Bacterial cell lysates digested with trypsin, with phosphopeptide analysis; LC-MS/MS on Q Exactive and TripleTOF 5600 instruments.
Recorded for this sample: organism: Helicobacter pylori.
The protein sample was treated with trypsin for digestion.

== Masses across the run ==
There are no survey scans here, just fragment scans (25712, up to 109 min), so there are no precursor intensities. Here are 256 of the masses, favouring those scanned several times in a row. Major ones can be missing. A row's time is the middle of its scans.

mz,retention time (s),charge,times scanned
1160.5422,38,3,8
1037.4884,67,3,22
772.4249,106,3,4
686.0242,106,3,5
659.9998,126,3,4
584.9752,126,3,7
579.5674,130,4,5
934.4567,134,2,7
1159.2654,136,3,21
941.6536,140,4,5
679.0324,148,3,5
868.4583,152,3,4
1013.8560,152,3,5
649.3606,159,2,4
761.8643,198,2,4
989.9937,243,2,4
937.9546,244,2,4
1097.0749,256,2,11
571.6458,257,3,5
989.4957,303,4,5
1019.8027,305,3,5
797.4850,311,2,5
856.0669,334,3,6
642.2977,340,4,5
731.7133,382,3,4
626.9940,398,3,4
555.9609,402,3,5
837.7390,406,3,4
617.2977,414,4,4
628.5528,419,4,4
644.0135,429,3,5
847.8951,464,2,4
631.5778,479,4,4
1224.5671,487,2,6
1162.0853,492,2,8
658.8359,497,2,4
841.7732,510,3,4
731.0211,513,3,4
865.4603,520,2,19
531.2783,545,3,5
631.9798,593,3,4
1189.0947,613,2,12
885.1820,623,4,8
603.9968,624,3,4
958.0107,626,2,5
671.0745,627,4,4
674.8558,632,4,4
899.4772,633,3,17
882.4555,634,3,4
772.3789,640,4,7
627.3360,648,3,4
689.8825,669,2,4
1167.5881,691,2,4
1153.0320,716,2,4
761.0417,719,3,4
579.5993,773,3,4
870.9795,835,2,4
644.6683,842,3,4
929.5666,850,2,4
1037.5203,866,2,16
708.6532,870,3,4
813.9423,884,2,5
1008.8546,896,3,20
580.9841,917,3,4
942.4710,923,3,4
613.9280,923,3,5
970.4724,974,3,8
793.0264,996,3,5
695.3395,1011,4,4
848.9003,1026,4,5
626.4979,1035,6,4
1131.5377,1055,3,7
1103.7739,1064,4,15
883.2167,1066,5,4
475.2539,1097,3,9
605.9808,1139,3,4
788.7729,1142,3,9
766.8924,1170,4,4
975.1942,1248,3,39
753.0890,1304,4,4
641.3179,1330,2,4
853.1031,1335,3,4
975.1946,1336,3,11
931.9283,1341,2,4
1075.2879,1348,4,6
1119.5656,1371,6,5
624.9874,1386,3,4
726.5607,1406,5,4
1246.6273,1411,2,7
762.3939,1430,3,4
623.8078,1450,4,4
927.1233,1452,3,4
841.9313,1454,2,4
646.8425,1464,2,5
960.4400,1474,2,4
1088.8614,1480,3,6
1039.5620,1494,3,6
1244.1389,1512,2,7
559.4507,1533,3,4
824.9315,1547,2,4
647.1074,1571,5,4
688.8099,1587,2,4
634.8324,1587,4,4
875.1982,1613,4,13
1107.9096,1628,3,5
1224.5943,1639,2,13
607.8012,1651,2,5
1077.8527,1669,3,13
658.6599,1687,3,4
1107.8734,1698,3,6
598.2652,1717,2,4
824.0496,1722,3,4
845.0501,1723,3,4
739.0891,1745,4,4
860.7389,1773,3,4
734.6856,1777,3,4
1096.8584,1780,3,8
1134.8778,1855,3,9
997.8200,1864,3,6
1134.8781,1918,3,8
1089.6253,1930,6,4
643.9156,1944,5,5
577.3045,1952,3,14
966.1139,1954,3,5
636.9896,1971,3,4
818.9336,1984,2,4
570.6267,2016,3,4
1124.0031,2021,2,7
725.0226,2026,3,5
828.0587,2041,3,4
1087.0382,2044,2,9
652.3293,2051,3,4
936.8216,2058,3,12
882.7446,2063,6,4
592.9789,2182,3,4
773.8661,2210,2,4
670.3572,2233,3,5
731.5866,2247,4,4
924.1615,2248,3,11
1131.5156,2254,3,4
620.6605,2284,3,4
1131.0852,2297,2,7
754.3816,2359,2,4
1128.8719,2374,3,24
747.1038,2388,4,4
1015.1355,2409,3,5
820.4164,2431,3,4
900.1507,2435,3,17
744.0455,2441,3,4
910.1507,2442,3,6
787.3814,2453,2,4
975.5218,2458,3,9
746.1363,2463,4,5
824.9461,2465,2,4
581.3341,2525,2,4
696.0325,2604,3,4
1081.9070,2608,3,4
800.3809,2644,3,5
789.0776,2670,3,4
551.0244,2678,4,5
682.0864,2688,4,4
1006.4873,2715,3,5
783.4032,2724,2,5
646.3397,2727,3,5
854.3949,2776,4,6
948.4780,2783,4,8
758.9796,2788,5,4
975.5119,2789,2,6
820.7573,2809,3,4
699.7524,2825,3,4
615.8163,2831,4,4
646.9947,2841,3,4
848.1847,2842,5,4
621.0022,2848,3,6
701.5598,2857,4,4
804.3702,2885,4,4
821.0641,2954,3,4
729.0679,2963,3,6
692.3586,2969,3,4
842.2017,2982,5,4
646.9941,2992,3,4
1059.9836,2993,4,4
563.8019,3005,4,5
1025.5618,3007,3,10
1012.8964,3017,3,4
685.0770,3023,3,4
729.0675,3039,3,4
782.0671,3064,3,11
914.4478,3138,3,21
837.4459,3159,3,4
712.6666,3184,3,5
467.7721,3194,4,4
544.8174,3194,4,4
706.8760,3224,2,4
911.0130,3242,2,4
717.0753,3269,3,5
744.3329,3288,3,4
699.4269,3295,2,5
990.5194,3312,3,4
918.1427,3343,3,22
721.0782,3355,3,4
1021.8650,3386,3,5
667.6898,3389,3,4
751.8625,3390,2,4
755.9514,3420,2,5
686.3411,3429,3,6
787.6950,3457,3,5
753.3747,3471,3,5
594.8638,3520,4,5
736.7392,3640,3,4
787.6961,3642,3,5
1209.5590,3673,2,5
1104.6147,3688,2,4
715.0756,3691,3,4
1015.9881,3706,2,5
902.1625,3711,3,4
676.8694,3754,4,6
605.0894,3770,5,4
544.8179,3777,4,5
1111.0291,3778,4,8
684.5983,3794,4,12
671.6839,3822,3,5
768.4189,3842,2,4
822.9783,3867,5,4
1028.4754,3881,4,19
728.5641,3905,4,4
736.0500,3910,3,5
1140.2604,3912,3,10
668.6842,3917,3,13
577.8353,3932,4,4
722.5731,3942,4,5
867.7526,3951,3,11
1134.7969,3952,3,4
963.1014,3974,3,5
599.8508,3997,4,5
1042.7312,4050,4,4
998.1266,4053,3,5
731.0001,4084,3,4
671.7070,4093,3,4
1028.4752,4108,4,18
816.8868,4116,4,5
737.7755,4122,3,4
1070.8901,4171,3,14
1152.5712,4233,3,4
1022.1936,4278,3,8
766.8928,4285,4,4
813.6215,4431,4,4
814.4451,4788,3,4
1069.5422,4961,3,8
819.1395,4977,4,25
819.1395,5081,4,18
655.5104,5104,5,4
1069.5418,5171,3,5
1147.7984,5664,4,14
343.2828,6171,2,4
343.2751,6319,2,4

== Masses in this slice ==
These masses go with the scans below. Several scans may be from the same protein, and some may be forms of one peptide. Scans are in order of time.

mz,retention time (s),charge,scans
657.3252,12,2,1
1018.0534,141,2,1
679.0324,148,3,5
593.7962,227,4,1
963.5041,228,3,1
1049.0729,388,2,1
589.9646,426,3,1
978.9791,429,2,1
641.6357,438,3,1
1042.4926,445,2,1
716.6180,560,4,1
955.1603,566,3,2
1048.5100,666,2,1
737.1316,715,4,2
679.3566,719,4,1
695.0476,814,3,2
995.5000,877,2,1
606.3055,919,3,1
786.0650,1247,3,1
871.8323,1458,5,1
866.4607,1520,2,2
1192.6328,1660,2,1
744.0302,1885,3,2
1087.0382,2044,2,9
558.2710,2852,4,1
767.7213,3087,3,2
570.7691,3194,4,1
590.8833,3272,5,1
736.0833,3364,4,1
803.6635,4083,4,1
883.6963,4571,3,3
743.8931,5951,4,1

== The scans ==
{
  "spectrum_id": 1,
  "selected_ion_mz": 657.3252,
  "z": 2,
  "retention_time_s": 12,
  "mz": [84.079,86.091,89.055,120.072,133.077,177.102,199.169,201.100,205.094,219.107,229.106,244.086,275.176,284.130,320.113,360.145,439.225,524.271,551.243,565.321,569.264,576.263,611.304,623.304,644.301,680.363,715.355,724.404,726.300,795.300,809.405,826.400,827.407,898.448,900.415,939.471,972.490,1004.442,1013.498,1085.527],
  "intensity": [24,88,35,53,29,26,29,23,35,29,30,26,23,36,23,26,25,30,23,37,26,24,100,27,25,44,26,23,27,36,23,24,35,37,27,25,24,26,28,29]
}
Potential peptides: none found

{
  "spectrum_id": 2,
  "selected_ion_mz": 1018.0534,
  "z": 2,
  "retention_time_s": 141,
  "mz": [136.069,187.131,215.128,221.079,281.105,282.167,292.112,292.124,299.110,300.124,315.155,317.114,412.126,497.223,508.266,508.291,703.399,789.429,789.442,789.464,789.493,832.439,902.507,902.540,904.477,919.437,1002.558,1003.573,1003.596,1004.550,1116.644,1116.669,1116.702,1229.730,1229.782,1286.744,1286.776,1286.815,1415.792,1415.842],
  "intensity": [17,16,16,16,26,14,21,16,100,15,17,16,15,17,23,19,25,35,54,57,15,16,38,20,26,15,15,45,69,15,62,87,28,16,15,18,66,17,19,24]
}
Potential peptides:
- TLYQNEGIITLPALYLGR (fairly high)
Interpreted peaks:
- 508.291: y4
- 789.464: y7
- 902.507: y16-NH3++
- 902.540: y8
- 919.437: b8
- 1003.596: y9
- 1116.669: y10
- 1229.782: y11
- 1286.776: y12
- 1415.842: y13

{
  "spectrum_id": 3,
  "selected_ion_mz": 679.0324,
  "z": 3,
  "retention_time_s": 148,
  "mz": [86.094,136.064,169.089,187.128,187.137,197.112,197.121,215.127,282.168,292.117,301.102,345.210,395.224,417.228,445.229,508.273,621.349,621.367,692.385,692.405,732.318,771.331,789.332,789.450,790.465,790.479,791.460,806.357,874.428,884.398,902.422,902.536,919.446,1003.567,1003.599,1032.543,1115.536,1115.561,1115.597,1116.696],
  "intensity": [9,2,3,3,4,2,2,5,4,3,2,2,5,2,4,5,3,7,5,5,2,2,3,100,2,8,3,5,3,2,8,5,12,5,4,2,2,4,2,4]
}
Same neutral mass as scan 2, in a different charge state and at about the same time. Shared peaks include scan 2's b8, y7, y8 and y9.
Potential peptides:
- TLYQNEGIITLPALYLGR (fairly high)
Interpreted peaks:
- 86.094: imm(L/I)
- 187.137: a2
- 197.121: b2-H2O
- 345.210: y3
- 395.224: y7++
- 508.273: y4
- 621.367: y5
- 692.405: y6
- 732.318: b6-NH3
- 789.332: b7-NH3
- 789.450: y7
- 790.465: y7 isotope
- 806.357: b7
- 902.422: b8-NH3
- 902.536: y8
- 919.446: b8
- 1003.599: y9
- 1032.543: b9
- 1115.561: b10-H2O
- 1116.696: y10

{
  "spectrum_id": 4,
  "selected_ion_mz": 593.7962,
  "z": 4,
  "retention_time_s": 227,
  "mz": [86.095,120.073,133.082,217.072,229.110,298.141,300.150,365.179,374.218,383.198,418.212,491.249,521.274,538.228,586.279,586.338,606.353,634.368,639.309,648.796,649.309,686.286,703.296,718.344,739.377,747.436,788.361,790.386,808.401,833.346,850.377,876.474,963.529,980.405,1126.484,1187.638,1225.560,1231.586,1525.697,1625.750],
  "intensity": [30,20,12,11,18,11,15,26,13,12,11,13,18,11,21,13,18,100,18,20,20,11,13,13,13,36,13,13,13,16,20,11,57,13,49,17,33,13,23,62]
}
Potential peptides:
- GVVHQLITDLAVFEFSHNAM[Oxidation]K (high)
Interpreted peaks:
- 86.095: imm(L/I)
- 300.150: internal DLA
- 365.179: y3
- 374.218: b7++
- 521.274: b5
- 634.368: b6
- 639.309: y6-CH4SO
- 648.796: y11++
- 686.286: y6-NH3
- 703.296: y6
- 739.377: y19+++
- 747.436: b7
- 833.346: y7-NH3
- 850.377: y7
- 963.529: b9
- 1126.484: y9
- 1225.560: y10
- 1625.750: y14

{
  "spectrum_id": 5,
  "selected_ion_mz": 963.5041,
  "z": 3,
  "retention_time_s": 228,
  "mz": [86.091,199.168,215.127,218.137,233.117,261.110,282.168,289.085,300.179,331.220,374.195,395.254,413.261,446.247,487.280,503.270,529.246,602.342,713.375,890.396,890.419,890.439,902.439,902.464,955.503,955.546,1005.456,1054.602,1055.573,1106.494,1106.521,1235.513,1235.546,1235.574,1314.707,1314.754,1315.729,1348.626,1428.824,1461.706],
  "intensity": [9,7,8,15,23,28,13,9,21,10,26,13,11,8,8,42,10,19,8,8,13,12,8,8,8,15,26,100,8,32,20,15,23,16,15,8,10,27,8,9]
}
Potential peptides:
- VVTLIGKDEVPYLILETDC[Carbamidomethyl]QVGDIAK (high)
Interpreted peaks:
- 282.168: b3-H2O
- 300.179: b3
- 331.220: y3
- 395.254: b4-H2O
- 413.261: b4
- 446.247: y4
- 487.280: internal PYLI
- 503.270: y5
- 602.342: y6
- 713.375: y7-NH3
- 890.439: y8
- 955.546: b9
- 1005.456: y9
- 1054.602: b10
- 1106.521: y10
- 1235.546: y11
- 1314.707: b12
- 1315.729: b12 isotope
- 1348.626: y12
- 1461.706: y13

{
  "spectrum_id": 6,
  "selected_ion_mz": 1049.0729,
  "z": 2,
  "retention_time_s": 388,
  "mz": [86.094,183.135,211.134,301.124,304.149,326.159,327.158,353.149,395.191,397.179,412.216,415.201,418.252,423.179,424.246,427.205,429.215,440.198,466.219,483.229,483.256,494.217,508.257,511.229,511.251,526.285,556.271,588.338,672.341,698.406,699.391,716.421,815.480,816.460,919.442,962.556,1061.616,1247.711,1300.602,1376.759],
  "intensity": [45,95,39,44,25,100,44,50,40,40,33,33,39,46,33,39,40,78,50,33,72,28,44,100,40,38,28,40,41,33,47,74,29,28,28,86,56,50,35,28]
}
Potential peptides:
- PLDNAPLESVVFVQGLGTLK (high)
Interpreted peaks:
- 86.094: imm(L/I)
- 211.134: b2
- 326.159: b3
- 327.158: b3 isotope
- 412.216: a4
- 418.252: y4
- 423.179: b4-NH3
- 427.205: internal PLES
- 440.198: b4
- 494.217: b5-NH3
- 511.251: b5
- 526.285: internal PLESV
- 588.338: y6
- 698.406: y7-H2O
- 699.391: y7-NH3
- 716.421: y7
- 815.480: y8
- 919.442: b9-H2O
- 962.556: y9
- 1061.616: y10
- 1247.711: y12
- 1376.759: y13

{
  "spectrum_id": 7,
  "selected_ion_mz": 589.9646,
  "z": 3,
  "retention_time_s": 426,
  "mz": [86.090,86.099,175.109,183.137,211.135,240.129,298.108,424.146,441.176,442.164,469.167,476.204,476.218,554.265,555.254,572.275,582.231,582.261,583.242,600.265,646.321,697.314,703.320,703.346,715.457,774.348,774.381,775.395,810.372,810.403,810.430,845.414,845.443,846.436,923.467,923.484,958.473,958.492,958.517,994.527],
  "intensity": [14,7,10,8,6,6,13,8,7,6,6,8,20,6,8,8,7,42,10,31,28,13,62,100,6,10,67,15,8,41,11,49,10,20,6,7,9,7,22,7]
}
Potential peptides:
- EWGNIPIIAAGGIWDR (high)
Interpreted peaks:
- 298.108: b2-H2O
- 469.167: b4-H2O
- 476.218: y3
- 572.275: y4-NH3
- 582.261: b5-H2O
- 583.242: b5-NH3
- 600.265: b5
- 646.321: y5
- 697.314: b6
- 703.346: y6
- 774.381: y7
- 775.395: y7 isotope
- 810.403: b7
- 845.414: y8
- 923.484: b8
- 958.517: y9
- 994.527: b9

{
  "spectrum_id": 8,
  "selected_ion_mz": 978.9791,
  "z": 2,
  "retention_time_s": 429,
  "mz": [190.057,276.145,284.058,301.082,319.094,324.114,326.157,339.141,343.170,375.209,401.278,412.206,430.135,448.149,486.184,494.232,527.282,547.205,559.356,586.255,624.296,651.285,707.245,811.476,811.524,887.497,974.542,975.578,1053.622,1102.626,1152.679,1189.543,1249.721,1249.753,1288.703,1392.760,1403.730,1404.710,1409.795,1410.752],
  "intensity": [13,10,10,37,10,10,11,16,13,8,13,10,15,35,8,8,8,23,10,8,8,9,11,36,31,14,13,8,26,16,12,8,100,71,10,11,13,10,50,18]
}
Potential peptides:
- GVSYFDWGASGLASALVEK (fairly high)
Interpreted peaks:
- 276.145: y2
- 375.209: y3
- 559.356: y5
- 651.285: b6-H2O
- 887.497: y9
- 974.542: y10
- 1102.626: y12
- 1288.703: y13
- 1403.730: y14

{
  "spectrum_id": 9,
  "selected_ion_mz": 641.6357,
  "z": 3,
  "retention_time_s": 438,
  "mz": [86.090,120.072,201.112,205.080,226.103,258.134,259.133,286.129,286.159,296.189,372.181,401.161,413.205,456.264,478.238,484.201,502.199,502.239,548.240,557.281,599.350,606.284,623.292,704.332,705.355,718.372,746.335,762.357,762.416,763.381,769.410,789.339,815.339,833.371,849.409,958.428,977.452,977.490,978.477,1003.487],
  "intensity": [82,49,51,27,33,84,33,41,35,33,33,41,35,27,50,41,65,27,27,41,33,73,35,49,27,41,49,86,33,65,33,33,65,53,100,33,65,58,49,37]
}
Potential peptides:
- [Carbamidomethyl]-DIDTMLSLGASGVQMATR (low)
- D[Carbamidomethyl]IDTMLSLGASGVQMATR (very low)
The fragments leave the site open.
Interpreted peaks, taking the likeliest candidate:
- 258.134: a2
- 259.133: y2-NH3
- 286.129: b2
- 372.181: internal SGVQ
- 401.161: b3
- 478.238: y4
- 484.201: b4-H2O
- 502.199: b4
- 606.284: y5
- 705.355: y6
- 746.335: b6
- 762.416: y7
- 815.339: b7-H2O
- 833.371: b7
- 849.409: y8
- 977.490: y10
- 978.477: y10 isotope
- 1003.487: b9

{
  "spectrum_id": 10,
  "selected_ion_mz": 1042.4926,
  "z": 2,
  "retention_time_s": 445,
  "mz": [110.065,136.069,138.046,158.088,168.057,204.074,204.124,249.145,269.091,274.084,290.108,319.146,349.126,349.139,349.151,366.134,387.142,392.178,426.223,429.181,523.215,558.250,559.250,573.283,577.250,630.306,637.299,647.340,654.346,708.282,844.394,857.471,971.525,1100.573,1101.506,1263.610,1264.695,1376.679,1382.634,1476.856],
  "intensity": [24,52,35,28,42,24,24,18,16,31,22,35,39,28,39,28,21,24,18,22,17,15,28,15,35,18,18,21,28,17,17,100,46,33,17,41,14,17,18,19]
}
Potential peptides:
- NAYLDMLYENPLNTLDGK (low)
- NAYLDMLYENPLNTIDGK (low)
Leucine and isoleucine cannot be told apart here.
Interpreted peaks, taking the likeliest candidate:
- 158.088: a2
- 349.151: b3
- 392.178: internal YLD
- 523.215: internal YLDM
- 559.250: b5-H2O
- 577.250: b5
- 630.306: y6-NH3
- 647.340: y6
- 654.346: internal PLNTLD
- 708.282: b6
- 857.471: y8
- 971.525: y9
- 1100.573: y10
- 1263.610: y11
- 1376.679: y12

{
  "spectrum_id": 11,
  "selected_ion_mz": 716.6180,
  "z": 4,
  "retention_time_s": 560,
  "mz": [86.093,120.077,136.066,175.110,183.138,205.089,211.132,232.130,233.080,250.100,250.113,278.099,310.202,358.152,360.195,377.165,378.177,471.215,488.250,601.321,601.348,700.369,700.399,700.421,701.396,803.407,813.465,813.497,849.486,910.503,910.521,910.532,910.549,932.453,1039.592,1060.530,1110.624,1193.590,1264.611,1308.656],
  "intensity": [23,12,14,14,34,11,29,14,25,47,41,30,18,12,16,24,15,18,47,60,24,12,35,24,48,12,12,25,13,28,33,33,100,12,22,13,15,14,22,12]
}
Potential peptides:
- NYVAFKLDELDQFGLAEPIVIQQGR (fairly high)
Interpreted peaks:
- 86.093: imm(L/I)
- 250.113: a2
- 360.195: y3
- 471.215: y4-NH3
- 488.250: y4
- 601.348: y5
- 700.399: y6
- 813.497: y7
- 910.549: y8
- 1039.592: y9
- 1110.624: y10
- 1193.590: b10
- 1308.656: b11

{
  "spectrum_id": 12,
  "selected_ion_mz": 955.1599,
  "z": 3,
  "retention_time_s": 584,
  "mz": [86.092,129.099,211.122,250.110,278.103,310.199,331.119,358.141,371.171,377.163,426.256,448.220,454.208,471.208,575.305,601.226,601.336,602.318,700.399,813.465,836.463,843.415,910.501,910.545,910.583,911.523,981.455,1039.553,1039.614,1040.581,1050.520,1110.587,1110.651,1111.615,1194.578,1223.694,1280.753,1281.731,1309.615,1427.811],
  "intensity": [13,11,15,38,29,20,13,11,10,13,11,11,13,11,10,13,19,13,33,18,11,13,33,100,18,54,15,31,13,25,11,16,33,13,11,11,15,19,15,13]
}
The same neutral mass as scan 11, at another charge and at about the same time. The peaks in common include scan 11's y5, y6, y8 and y9.
Potential peptides:
- NYVAFKLDELDQFGLAEPIVIQQGR (high)
Interpreted peaks:
- 250.110: a2
- 278.103: b2
- 448.220: b4
- 601.336: y5
- 700.399: y6
- 813.465: y7
- 836.463: b7
- 910.545: y8
- 1039.614: y9
- 1110.651: y10
- 1223.694: y11
- 1280.753: y12
- 1427.811: y13

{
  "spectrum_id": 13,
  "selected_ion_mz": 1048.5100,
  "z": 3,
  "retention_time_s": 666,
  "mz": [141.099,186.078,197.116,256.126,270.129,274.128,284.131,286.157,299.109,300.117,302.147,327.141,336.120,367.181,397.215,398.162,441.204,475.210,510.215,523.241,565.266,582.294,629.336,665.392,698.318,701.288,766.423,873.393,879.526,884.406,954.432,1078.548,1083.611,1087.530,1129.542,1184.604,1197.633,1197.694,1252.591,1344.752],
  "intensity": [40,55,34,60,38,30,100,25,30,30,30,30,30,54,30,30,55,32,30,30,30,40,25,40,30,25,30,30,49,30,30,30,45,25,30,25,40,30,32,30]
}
Potential peptides:
- ANPWLGNFAAGNSSQVNAFNGFITK[Carbamidomethyl]IGYK (very low)
Interpreted peaks:
- 367.181: y3
- 397.215: internal PWL
- 565.266: b5-NH3
- 582.294: b5
- 665.392: y5
- 766.423: y6
- 879.526: y7
- 954.432: b9-NH3
- 1078.548: y20-NH3++
- 1083.611: y9
- 1197.633: y10
- 1344.752: y11

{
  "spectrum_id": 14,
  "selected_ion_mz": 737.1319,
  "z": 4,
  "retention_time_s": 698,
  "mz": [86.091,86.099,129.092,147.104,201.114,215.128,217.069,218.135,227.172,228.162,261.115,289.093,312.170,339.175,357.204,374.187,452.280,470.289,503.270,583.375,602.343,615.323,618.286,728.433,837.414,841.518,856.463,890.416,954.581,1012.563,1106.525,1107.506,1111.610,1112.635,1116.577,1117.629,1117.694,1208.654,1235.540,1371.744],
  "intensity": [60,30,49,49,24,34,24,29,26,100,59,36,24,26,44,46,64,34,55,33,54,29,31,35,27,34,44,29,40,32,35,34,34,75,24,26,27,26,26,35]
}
Potential peptides:
- [Carbamidomethyl]-VVTLIGKDEVPYLILETDC[Carbamidomethyl]QVGDIAK (low)
Interpreted peaks:
- 86.099: imm(L/I)
- 201.114: y2-NH3
- 215.128: y4-NH3++
- 227.172: internal LI
- 228.162: a2
- 289.093: internal C[Carbamidomethyl]Q
- 357.204: b3
- 452.280: b4-H2O
- 470.289: b4
- 503.270: y5
- 583.375: b5
- 602.343: y6
- 618.286: y11++
- 890.416: y8
- 1012.563: b9
- 1106.525: y10
- 1111.610: b10
- 1208.654: b11
- 1235.540: y11
- 1371.744: b12

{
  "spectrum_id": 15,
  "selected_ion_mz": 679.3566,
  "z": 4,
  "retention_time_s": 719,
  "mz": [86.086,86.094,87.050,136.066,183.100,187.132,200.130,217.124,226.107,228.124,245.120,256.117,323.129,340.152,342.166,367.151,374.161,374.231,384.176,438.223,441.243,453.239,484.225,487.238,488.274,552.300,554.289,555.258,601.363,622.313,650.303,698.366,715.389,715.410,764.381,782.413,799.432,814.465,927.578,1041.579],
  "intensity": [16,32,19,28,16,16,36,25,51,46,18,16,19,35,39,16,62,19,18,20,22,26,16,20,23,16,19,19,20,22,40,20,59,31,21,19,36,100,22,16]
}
Potential peptides:
- QVSSVALNPFELYPQNLVNLNVQK (fairly high)
Interpreted peaks:
- 86.094: imm(L/I)
- 228.124: b2
- 374.231: y3
- 384.176: b4-H2O
- 441.243: internal NLVN
- 453.239: internal PQNL
- 484.225: b5-NH3
- 488.274: y4
- 554.289: b6-H2O
- 555.258: b6-NH3
- 601.363: y5
- 698.366: y6-NH3
- 715.389: y12++
- 715.410: y6
- 782.413: b8-NH3
- 799.432: b8
- 814.465: y7
- 927.578: y8
- 1041.579: y9

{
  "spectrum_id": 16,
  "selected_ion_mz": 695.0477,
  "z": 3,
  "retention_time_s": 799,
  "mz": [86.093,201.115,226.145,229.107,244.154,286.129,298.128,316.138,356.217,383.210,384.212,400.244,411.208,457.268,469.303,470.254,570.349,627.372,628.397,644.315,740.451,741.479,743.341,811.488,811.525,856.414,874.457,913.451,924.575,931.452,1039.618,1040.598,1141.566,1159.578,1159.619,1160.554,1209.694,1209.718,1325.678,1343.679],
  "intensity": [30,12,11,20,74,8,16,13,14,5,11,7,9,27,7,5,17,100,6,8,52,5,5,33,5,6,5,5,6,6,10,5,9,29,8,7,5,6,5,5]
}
Potential peptides:
- IDSISTGSLGLDLALGIGGVPK (fairly high)
Interpreted peaks:
- 86.093: imm(L/I)
- 201.115: a2
- 229.107: b2
- 244.154: y2
- 298.128: b3-H2O
- 316.138: b3
- 400.244: y4
- 411.208: b4-H2O
- 457.268: y5
- 570.349: y6
- 627.372: y7
- 740.451: y8
- 743.341: b8-H2O
- 811.488: y9
- 856.414: b9-H2O
- 874.457: b9
- 913.451: b10-H2O
- 924.575: y10
- 931.452: b10
- 1039.618: y11
- 1141.566: b12-H2O
- 1159.578: b12
- 1209.718: y13
- 1325.678: b14-H2O
- 1343.679: b14

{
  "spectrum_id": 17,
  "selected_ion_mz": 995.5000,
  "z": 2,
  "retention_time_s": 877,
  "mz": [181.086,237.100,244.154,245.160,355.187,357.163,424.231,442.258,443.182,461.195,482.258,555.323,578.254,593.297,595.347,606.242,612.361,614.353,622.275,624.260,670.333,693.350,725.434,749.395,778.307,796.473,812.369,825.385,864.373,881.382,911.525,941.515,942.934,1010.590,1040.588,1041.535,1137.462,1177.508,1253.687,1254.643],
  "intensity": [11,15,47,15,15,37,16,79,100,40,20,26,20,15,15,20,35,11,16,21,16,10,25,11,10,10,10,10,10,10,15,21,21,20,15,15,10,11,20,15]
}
Potential peptides:
- [Gln->pyro-Glu]-QTFTYLNEVDAIGLPTPK (high)
Interpreted peaks:
- 244.154: y2
- 245.160: y2 isotope
- 442.258: y4
- 443.182: b4-H2O
- 461.195: b4
- 555.323: y5
- 595.347: y6-NH3
- 606.242: b5-H2O
- 612.361: y6
- 624.260: b5
- 725.434: y7
- 796.473: y8
- 911.525: y9
- 1010.590: y10
- 1177.508: b10-NH3
- 1253.687: y12

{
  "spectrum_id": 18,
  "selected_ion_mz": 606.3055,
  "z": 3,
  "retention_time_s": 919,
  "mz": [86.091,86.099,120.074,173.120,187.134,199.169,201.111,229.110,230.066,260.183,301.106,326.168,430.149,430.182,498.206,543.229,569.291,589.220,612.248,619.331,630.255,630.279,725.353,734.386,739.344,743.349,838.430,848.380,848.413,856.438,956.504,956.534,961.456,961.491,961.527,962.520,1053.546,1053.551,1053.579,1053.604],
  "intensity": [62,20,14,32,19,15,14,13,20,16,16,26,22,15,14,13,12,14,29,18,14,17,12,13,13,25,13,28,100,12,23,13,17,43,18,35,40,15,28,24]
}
Potential peptides:
- SLNDAEILLDNMEVLK (fairly high)
Interpreted peaks:
- 86.099: imm(L/I)
- 301.106: internal NDA
- 430.149: internal NDAE
- 430.182: b4
- 612.248: b6-H2O
- 619.331: y5
- 630.279: b6
- 725.353: b7-H2O
- 743.349: b7
- 838.430: b8-H2O
- 848.413: y7
- 856.438: b8
- 961.491: y8

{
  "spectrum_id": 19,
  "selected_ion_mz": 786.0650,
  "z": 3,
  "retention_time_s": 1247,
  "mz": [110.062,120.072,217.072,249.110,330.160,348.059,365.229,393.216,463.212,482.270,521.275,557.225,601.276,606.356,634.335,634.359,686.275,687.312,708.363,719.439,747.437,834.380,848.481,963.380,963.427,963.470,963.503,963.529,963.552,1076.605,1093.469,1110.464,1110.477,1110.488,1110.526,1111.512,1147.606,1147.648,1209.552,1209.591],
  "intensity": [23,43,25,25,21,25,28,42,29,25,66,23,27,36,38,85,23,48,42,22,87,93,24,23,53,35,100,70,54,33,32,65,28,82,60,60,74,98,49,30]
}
Relative to scan 4, the neutral mass is about 15.98 Da lighter. The peaks in common include that scan's b5, b6, b7 and b9. Shifted by that mass: scan 4's y6 to 687.312, y7 to 834.380, y9 to 1110.488, y10 to 1209.591.
Potential peptides:
- GVVHQLITDLAVFEFSHNAMK (high)
Interpreted peaks:
- 330.160: internal ITD
- 365.229: b7-H2O++
- 393.216: b4
- 463.212: y4
- 482.270: b9++
- 521.275: b5
- 606.356: a6
- 634.359: b6
- 687.312: y6
- 719.439: a7
- 747.437: b7
- 834.380: y7
- 848.481: b8
- 963.427: y8
- 963.529: b9
- 1076.605: b10
- 1093.469: y9-NH3
- 1110.488: y9
- 1147.648: b11
- 1209.591: y10

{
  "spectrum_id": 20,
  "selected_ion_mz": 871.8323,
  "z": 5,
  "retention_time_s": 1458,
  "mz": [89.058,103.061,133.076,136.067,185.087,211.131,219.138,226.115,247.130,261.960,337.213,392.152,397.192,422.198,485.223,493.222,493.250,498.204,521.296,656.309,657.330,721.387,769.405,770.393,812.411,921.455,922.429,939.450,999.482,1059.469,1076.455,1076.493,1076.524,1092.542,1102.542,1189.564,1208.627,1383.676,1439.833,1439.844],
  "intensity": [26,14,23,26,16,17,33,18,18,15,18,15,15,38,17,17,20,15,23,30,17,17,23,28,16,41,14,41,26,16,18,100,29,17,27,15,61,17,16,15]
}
Potential peptides:
- [Carbamidomethyl]-IGGHAYLSTYPGPIGVVVSPQLFGLNNYGHIPNLC[Carbamidomethyl]SLC[Carbamidomethyl]GR (very low)
- IGGH[Carbamidomethyl]AYLSTYPGPIGVVVSPQLFGLNNYGHIPNLC[Carbamidomethyl]SLC[Carbamidomethyl]GR (very low)
The fragments leave the site open.
Interpreted peaks, taking the likeliest candidate:
- 247.130: b5++
- 392.152: internal NNY
- 422.198: b4
- 485.223: internal PNLC[Carbamidomethyl]
- 493.250: b5
- 656.309: b6
- 769.405: b7
- 939.450: b9-H2O
- 1059.469: y9-NH3
- 1076.493: y9
- 1102.542: b10-H2O
- 1189.564: y10
- 1383.676: y12

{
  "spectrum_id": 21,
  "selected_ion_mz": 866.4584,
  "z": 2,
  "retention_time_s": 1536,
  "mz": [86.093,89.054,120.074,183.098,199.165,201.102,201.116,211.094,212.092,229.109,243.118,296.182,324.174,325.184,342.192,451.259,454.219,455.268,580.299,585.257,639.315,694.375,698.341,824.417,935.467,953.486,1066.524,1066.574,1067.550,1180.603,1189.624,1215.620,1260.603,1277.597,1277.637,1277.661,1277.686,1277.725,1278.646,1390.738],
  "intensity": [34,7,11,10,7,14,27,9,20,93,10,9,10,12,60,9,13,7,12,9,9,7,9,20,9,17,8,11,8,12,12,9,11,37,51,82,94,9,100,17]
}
Potential peptides:
- EVLIPNLEMLELYR (high)
Interpreted peaks:
- 86.093: imm(L/I)
- 201.116: a2
- 229.109: b2
- 325.184: internal IPN
- 342.192: b3
- 451.259: y3
- 454.219: internal PNLE
- 455.268: b4
- 580.299: y4
- 585.257: internal PNLEM
- 639.315: y10++
- 698.341: internal PNLEML
- 824.417: y6
- 935.467: y7-H2O
- 953.486: y7
- 1066.574: y8
- 1180.603: y9
- 1260.603: y10-NH3
- 1277.661: y10
- 1278.646: y10 isotope
- 1390.738: y11

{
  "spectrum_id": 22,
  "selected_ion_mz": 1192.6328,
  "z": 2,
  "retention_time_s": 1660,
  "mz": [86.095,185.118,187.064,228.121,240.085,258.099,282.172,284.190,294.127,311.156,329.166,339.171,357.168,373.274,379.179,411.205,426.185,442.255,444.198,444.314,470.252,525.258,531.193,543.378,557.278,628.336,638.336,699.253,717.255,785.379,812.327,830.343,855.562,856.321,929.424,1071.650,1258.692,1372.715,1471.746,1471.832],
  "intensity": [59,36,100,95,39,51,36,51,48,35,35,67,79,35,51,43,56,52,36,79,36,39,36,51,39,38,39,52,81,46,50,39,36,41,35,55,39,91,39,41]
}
Potential peptides:
- GLGEISVEQVDADDTQALVALIK (fairly high)
Interpreted peaks:
- 86.095: imm(L/I)
- 228.121: b3
- 284.190: internal ALV
- 339.171: b4-H2O
- 357.168: b4
- 373.274: y3
- 442.255: a5
- 444.198: internal SVEQ
- 444.314: y4
- 470.252: b5
- 543.378: y5
- 557.278: b6
- 638.336: b7-H2O
- 785.379: b8
- 855.562: y8
- 1071.650: y10
- 1372.715: y13
- 1471.832: y14

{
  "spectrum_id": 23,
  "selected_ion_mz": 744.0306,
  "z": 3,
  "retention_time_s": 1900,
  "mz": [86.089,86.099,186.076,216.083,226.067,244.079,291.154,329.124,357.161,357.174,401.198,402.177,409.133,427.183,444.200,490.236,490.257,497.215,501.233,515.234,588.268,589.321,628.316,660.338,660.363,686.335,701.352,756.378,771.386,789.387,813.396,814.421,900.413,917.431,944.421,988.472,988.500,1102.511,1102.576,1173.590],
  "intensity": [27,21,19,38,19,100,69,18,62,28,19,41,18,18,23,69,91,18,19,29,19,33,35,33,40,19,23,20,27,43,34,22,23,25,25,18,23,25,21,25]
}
Potential peptides: no reliable match

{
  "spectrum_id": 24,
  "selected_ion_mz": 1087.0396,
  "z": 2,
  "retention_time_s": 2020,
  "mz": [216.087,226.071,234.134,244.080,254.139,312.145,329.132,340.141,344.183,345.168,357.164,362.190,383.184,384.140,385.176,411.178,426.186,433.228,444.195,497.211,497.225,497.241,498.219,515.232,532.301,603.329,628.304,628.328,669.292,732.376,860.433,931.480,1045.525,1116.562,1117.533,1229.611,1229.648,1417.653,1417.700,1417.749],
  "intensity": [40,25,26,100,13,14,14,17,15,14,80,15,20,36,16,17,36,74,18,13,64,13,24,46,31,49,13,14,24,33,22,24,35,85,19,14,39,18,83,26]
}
Potential peptides:
- NEISAIQGMIANAQEAVAQSK (high)
Interpreted peaks:
- 216.087: a2
- 226.071: b2-H2O
- 234.134: y2
- 244.080: b2
- 340.141: b3-NH3
- 344.183: y3-H2O
- 345.168: y3-NH3
- 357.164: b3
- 362.190: y3
- 385.176: internal ANAQ
- 426.186: b4-H2O
- 433.228: y4
- 444.195: b4
- 497.241: b5-H2O
- 498.219: b5-NH3
- 515.232: b5
- 532.301: y5
- 603.329: y6
- 628.328: b6
- 732.376: y7
- 860.433: y8
- 931.480: y9
- 1045.525: y10
- 1116.562: y11
- 1229.648: y12
- 1417.700: y14

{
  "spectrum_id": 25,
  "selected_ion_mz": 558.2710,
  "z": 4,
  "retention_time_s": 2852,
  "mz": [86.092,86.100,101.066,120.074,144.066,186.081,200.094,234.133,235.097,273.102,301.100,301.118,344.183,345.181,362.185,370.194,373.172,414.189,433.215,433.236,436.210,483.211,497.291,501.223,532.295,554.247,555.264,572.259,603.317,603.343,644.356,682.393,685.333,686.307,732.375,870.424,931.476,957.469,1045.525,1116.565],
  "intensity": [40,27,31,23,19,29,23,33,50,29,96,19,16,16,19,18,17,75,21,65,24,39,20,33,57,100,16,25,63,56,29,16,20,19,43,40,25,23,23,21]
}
Relative to scan 24, this peptide measures about 56.99 Da heavier. Recurring here: scan 24's y3, y4, y5, y6, y7, y9, y10 and y11. Moved by the same mass: scan 24's b6 to 685.333.
Potential peptides:
- [Carbamidomethyl]-NEISAIQGMIANAQEAVAQSK (medium)
Interpreted peaks:
- 186.081: internal QG
- 234.133: y2
- 301.118: b2
- 344.183: y3-H2O
- 345.181: y3-NH3
- 362.185: y3
- 414.189: b3
- 433.236: y4
- 483.211: b4-H2O
- 501.223: b4
- 532.295: y5
- 554.247: b5-H2O
- 572.259: b5
- 603.343: y6
- 685.333: b6
- 732.375: y7
- 870.424: b8
- 931.476: y9
- 1045.525: y10
- 1116.565: y11

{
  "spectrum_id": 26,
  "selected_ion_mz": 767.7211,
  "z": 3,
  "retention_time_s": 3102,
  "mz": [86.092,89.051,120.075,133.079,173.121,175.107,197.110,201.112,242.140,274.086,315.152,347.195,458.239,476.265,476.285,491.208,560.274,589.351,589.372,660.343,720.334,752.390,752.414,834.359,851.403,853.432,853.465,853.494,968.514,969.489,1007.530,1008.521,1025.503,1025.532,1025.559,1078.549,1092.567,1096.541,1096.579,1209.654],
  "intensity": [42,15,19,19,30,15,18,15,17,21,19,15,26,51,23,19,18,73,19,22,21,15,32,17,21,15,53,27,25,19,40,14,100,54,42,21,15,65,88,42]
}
Potential peptides:
- SLNAGFFGGIQLAGDTYISTLR (fairly high)
Interpreted peaks:
- 476.285: y4
- 589.372: y5
- 660.343: y12-H2O++
- 720.334: b7-NH3
- 752.414: y6
- 834.359: b9-NH3
- 851.403: b9
- 853.465: y7
- 968.514: y8
- 1007.530: y9-H2O
- 1008.521: y9-NH3
- 1025.532: y9
- 1078.549: y10-H2O
- 1092.567: b11
- 1096.579: y10
- 1209.654: y11

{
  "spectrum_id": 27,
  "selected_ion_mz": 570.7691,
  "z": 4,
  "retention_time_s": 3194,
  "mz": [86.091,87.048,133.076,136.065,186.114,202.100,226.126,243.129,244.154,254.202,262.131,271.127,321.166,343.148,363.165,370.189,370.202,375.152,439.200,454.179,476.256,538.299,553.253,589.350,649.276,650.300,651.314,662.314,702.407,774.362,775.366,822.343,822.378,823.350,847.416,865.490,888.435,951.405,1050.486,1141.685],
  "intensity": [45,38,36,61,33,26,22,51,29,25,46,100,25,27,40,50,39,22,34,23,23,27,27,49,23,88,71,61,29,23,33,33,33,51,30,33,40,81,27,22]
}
Potential peptides:
- [Carbamidomethyl]-NVVYEIENVLVEGDPNYEK (low)
Interpreted peaks:
- 370.202: b3
- 553.253: y4
- 650.300: y5
- 651.314: y5 isotope
- 662.314: b5
- 822.378: y7
- 951.405: y8
- 1050.486: y9

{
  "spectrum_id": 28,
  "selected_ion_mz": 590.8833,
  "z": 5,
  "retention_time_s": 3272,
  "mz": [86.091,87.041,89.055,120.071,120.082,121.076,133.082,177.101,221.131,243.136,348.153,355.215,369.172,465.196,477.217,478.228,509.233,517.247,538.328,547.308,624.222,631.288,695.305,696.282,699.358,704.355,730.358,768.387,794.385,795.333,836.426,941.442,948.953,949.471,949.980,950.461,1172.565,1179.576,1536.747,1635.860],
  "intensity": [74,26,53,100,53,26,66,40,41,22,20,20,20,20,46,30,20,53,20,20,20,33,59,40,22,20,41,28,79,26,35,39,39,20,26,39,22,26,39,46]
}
Potential peptides:
- IDKPAAEPDRVVDEVFDLFVAM[Oxidation]GASDK (low)
Interpreted peaks:
- 120.082: imm(F)
- 348.153: y7++
- 369.172: internal PAAE
- 477.217: y5
- 478.228: y5 isotope
- 695.305: y7
- 699.358: y13-H2O++
- 768.387: b14++
- 794.385: y8
- 941.442: y9
- 948.953: b17++

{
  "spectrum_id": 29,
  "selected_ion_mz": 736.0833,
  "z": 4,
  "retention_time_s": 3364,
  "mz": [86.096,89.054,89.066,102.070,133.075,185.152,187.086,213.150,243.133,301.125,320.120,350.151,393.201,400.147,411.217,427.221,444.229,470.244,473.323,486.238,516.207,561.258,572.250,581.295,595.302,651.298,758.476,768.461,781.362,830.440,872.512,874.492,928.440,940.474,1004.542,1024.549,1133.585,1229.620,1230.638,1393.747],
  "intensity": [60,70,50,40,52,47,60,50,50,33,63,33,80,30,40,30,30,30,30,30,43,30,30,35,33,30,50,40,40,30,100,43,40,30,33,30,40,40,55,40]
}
Potential peptides: unidentified

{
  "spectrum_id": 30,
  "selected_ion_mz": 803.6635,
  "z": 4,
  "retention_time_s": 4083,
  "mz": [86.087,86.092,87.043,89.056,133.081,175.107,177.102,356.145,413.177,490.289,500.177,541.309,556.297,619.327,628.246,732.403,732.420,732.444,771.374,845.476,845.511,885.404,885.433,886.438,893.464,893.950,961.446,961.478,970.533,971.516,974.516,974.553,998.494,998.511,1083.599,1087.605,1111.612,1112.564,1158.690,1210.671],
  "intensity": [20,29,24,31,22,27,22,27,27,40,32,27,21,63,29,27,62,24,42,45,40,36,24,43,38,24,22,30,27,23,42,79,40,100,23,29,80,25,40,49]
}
Potential peptides:
- RLGVDTENLLVSQPDTGEQALEILETITR isolated at M+1 (medium)
- RLGVDTENLLVSQPDTGEQ[Deamidated]ALEILETITR (very low)
A deamidated peptide is hard to tell from a heavier isotope of the unmodified one.
Interpreted peaks, taking the likeliest candidate:
- 490.289: y4
- 541.309: b5
- 556.297: b10++
- 619.327: y5
- 628.246: internal PDTGEQ
- 732.420: y6
- 771.374: b7
- 845.511: y7
- 885.433: b8
- 886.438: b8 isotope
- 893.464: y16++
- 970.533: a9
- 974.553: y8
- 998.511: b9
- 1083.599: a10
- 1087.605: y9
- 1111.612: b10
- 1158.690: y10
- 1210.671: b11

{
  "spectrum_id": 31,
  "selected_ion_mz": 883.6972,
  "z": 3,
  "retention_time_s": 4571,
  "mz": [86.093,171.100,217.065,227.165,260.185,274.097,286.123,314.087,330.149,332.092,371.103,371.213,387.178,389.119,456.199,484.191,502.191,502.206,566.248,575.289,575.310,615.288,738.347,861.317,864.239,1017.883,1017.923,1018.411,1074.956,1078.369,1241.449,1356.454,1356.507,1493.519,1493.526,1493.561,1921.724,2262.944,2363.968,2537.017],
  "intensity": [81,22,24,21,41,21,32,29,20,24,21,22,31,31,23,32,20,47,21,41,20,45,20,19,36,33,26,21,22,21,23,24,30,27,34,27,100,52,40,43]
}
Potential peptides:
- GLDTAVDMEDFFDEVLDDEAM[Oxidation]QK (low)
- GLDTAVDM[Oxidation]EDFFDEVLDDEAMQK (very low)
The fragments leave the site open.
Interpreted peaks, taking the likeliest candidate:
- 387.178: b4
- 2262.944: y19
- 2363.968: y20

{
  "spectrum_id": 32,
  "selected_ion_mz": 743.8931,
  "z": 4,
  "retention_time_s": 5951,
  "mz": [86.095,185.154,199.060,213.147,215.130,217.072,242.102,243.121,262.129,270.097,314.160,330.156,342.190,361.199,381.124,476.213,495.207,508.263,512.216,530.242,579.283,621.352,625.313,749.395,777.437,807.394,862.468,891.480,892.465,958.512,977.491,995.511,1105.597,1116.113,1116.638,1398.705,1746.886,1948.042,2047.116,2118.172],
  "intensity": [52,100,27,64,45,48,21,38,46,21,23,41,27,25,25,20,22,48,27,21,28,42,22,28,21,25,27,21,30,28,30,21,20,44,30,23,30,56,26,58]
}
Potential peptides:
- VLEASELLAVAIQHEIDHLNGVLFVDK (fairly high)
Interpreted peaks:
- 86.095: imm(L/I)
- 262.129: y2
- 330.156: internal SEL
- 342.190: b3
- 361.199: y3
- 495.207: internal HEID
- 508.263: y4
- 621.352: y5
- 777.437: y7
- 891.480: y8
- 958.512: y26+++
- 1116.113: y20++
- 1746.886: y15-NH3
- 1948.042: y17
- 2047.116: y18
- 2118.172: y19

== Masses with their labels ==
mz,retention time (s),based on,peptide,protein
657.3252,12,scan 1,unknown,-
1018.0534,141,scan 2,TLYQNEGIITLPALYLGR,Succinyldiaminopimelate transaminase (A0A7K1P1V2)
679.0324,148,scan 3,TLYQNEGIITLPALYLGR,Succinyldiaminopimelate transaminase (A0A7K1P1V2)
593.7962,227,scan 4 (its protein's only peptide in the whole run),GVVHQLITDLAVFEFSHNAM[Oxidation]K,a variant or close relative of scoB (rests on one peptide)
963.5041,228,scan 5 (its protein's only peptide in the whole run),VVTLIGKDEVPYLILETDC[Carbamidomethyl]QVGDIAK,Uncharacterized protein (A0A7K1P1F8) (rests on one peptide)
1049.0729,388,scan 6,PLDNAPLESVVFVQGLGTLK,glyS
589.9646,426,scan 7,EWGNIPIIAAGGIWDR,2-nitropropane dioxygenase (A0A0B2E3F3)
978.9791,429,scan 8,GVSYFDWGASGLASALVEK,Aminotransferase class V-fold PLP-dependent enzyme (A0A7K1P104)
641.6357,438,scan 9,[Carbamidomethyl]-DIDTMLSLGASGVQMATR (uncertain),"2-nitropropane dioxygenase (A0A0B2E3F3), if the peptide is right"
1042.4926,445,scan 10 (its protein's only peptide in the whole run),NAYLDMLYENPLNTLDGK (I or L uncertain),fucT (rests on one peptide)
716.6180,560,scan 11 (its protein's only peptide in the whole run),NYVAFKLDELDQFGLAEPIVIQQGR,yajC (rests on one peptide)
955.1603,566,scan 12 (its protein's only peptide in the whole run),NYVAFKLDELDQFGLAEPIVIQQGR,yajC (rests on one peptide)
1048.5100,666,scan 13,ANPWLGNFAAGNSSQVNAFNGFITK[Carbamidomethyl]IGYK (only a guess),"alpB, if the peptide is right"
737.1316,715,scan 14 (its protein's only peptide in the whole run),[Carbamidomethyl]-VVTLIGKDEVPYLILETDC[Carbamidomethyl]QVGDIAK (only a guess),"Uncharacterized protein (A0A7K1P1F8), if the peptide is right (rests on one peptide)"
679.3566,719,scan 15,QVSSVALNPFELYPQNLVNLNVQK,a variant or close relative of glmM
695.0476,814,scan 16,IDSISTGSLGLDLALGIGGVPK,recA
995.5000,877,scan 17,[Gln->pyro-Glu]-QTFTYLNEVDAIGLPTPK,mutS2
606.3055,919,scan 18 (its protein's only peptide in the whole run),SLNDAEILLDNMEVLK,pgi (rests on one peptide)
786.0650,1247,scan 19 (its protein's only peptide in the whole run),GVVHQLITDLAVFEFSHNAMK,a variant or close relative of scoB (rests on one peptide)
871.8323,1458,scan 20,[Carbamidomethyl]-IGGHAYLSTYPGPIGVVVSPQLFGLNNYGHIPNLC[Carbamidomethyl]SLC[Carbamidomethyl]GR (only a guess),"Iron-sulfur cluster-binding protein (A0A438W3E0), if the peptide is right"
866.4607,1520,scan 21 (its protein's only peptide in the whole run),EVLIPNLEMLELYR,HAD family hydrolase (A0AAE5NZP8) (rests on one peptide)
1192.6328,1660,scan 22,GLGEISVEQVDADDTQALVALIK,a variant or close relative of Saccharopine dehydrogenase family protein (A0A0M0MVJ3)
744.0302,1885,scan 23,unknown,-
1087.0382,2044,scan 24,NEISAIQGMIANAQEAVAQSK,babB
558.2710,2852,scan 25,[Carbamidomethyl]-NEISAIQGMIANAQEAVAQSK (uncertain),"babB, if the peptide is right"
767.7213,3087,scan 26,SLNAGFFGGIQLAGDTYISTLR,alpB
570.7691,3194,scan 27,[Carbamidomethyl]-NVVYEIENVLVEGDPNYEK (only a guess),"rpoA, if the peptide is right"
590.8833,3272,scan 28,IDKPAAEPDRVVDEVFDLFVAM[Oxidation]GASDK (uncertain),"bipA, if the peptide is right"
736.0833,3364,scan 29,unknown,-
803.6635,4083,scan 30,RLGVDTENLLVSQPDTGEQALEILETITR isolated at M+1 (uncertain),recA
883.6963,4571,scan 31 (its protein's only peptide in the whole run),GLDTAVDMEDFFDEVLDDEAM[Oxidation]QK (only a guess),"hrgA, if the peptide is right (rests on one peptide)"
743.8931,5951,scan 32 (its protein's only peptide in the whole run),VLEASELLAVAIQHEIDHLNGVLFVDK,def (rests on one peptide)

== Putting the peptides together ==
- Scans 16 and 30: 2 peptides of Protein RecA (recA, P42445). These scans cover residues 38-59 and 107-135 of its 347 residues.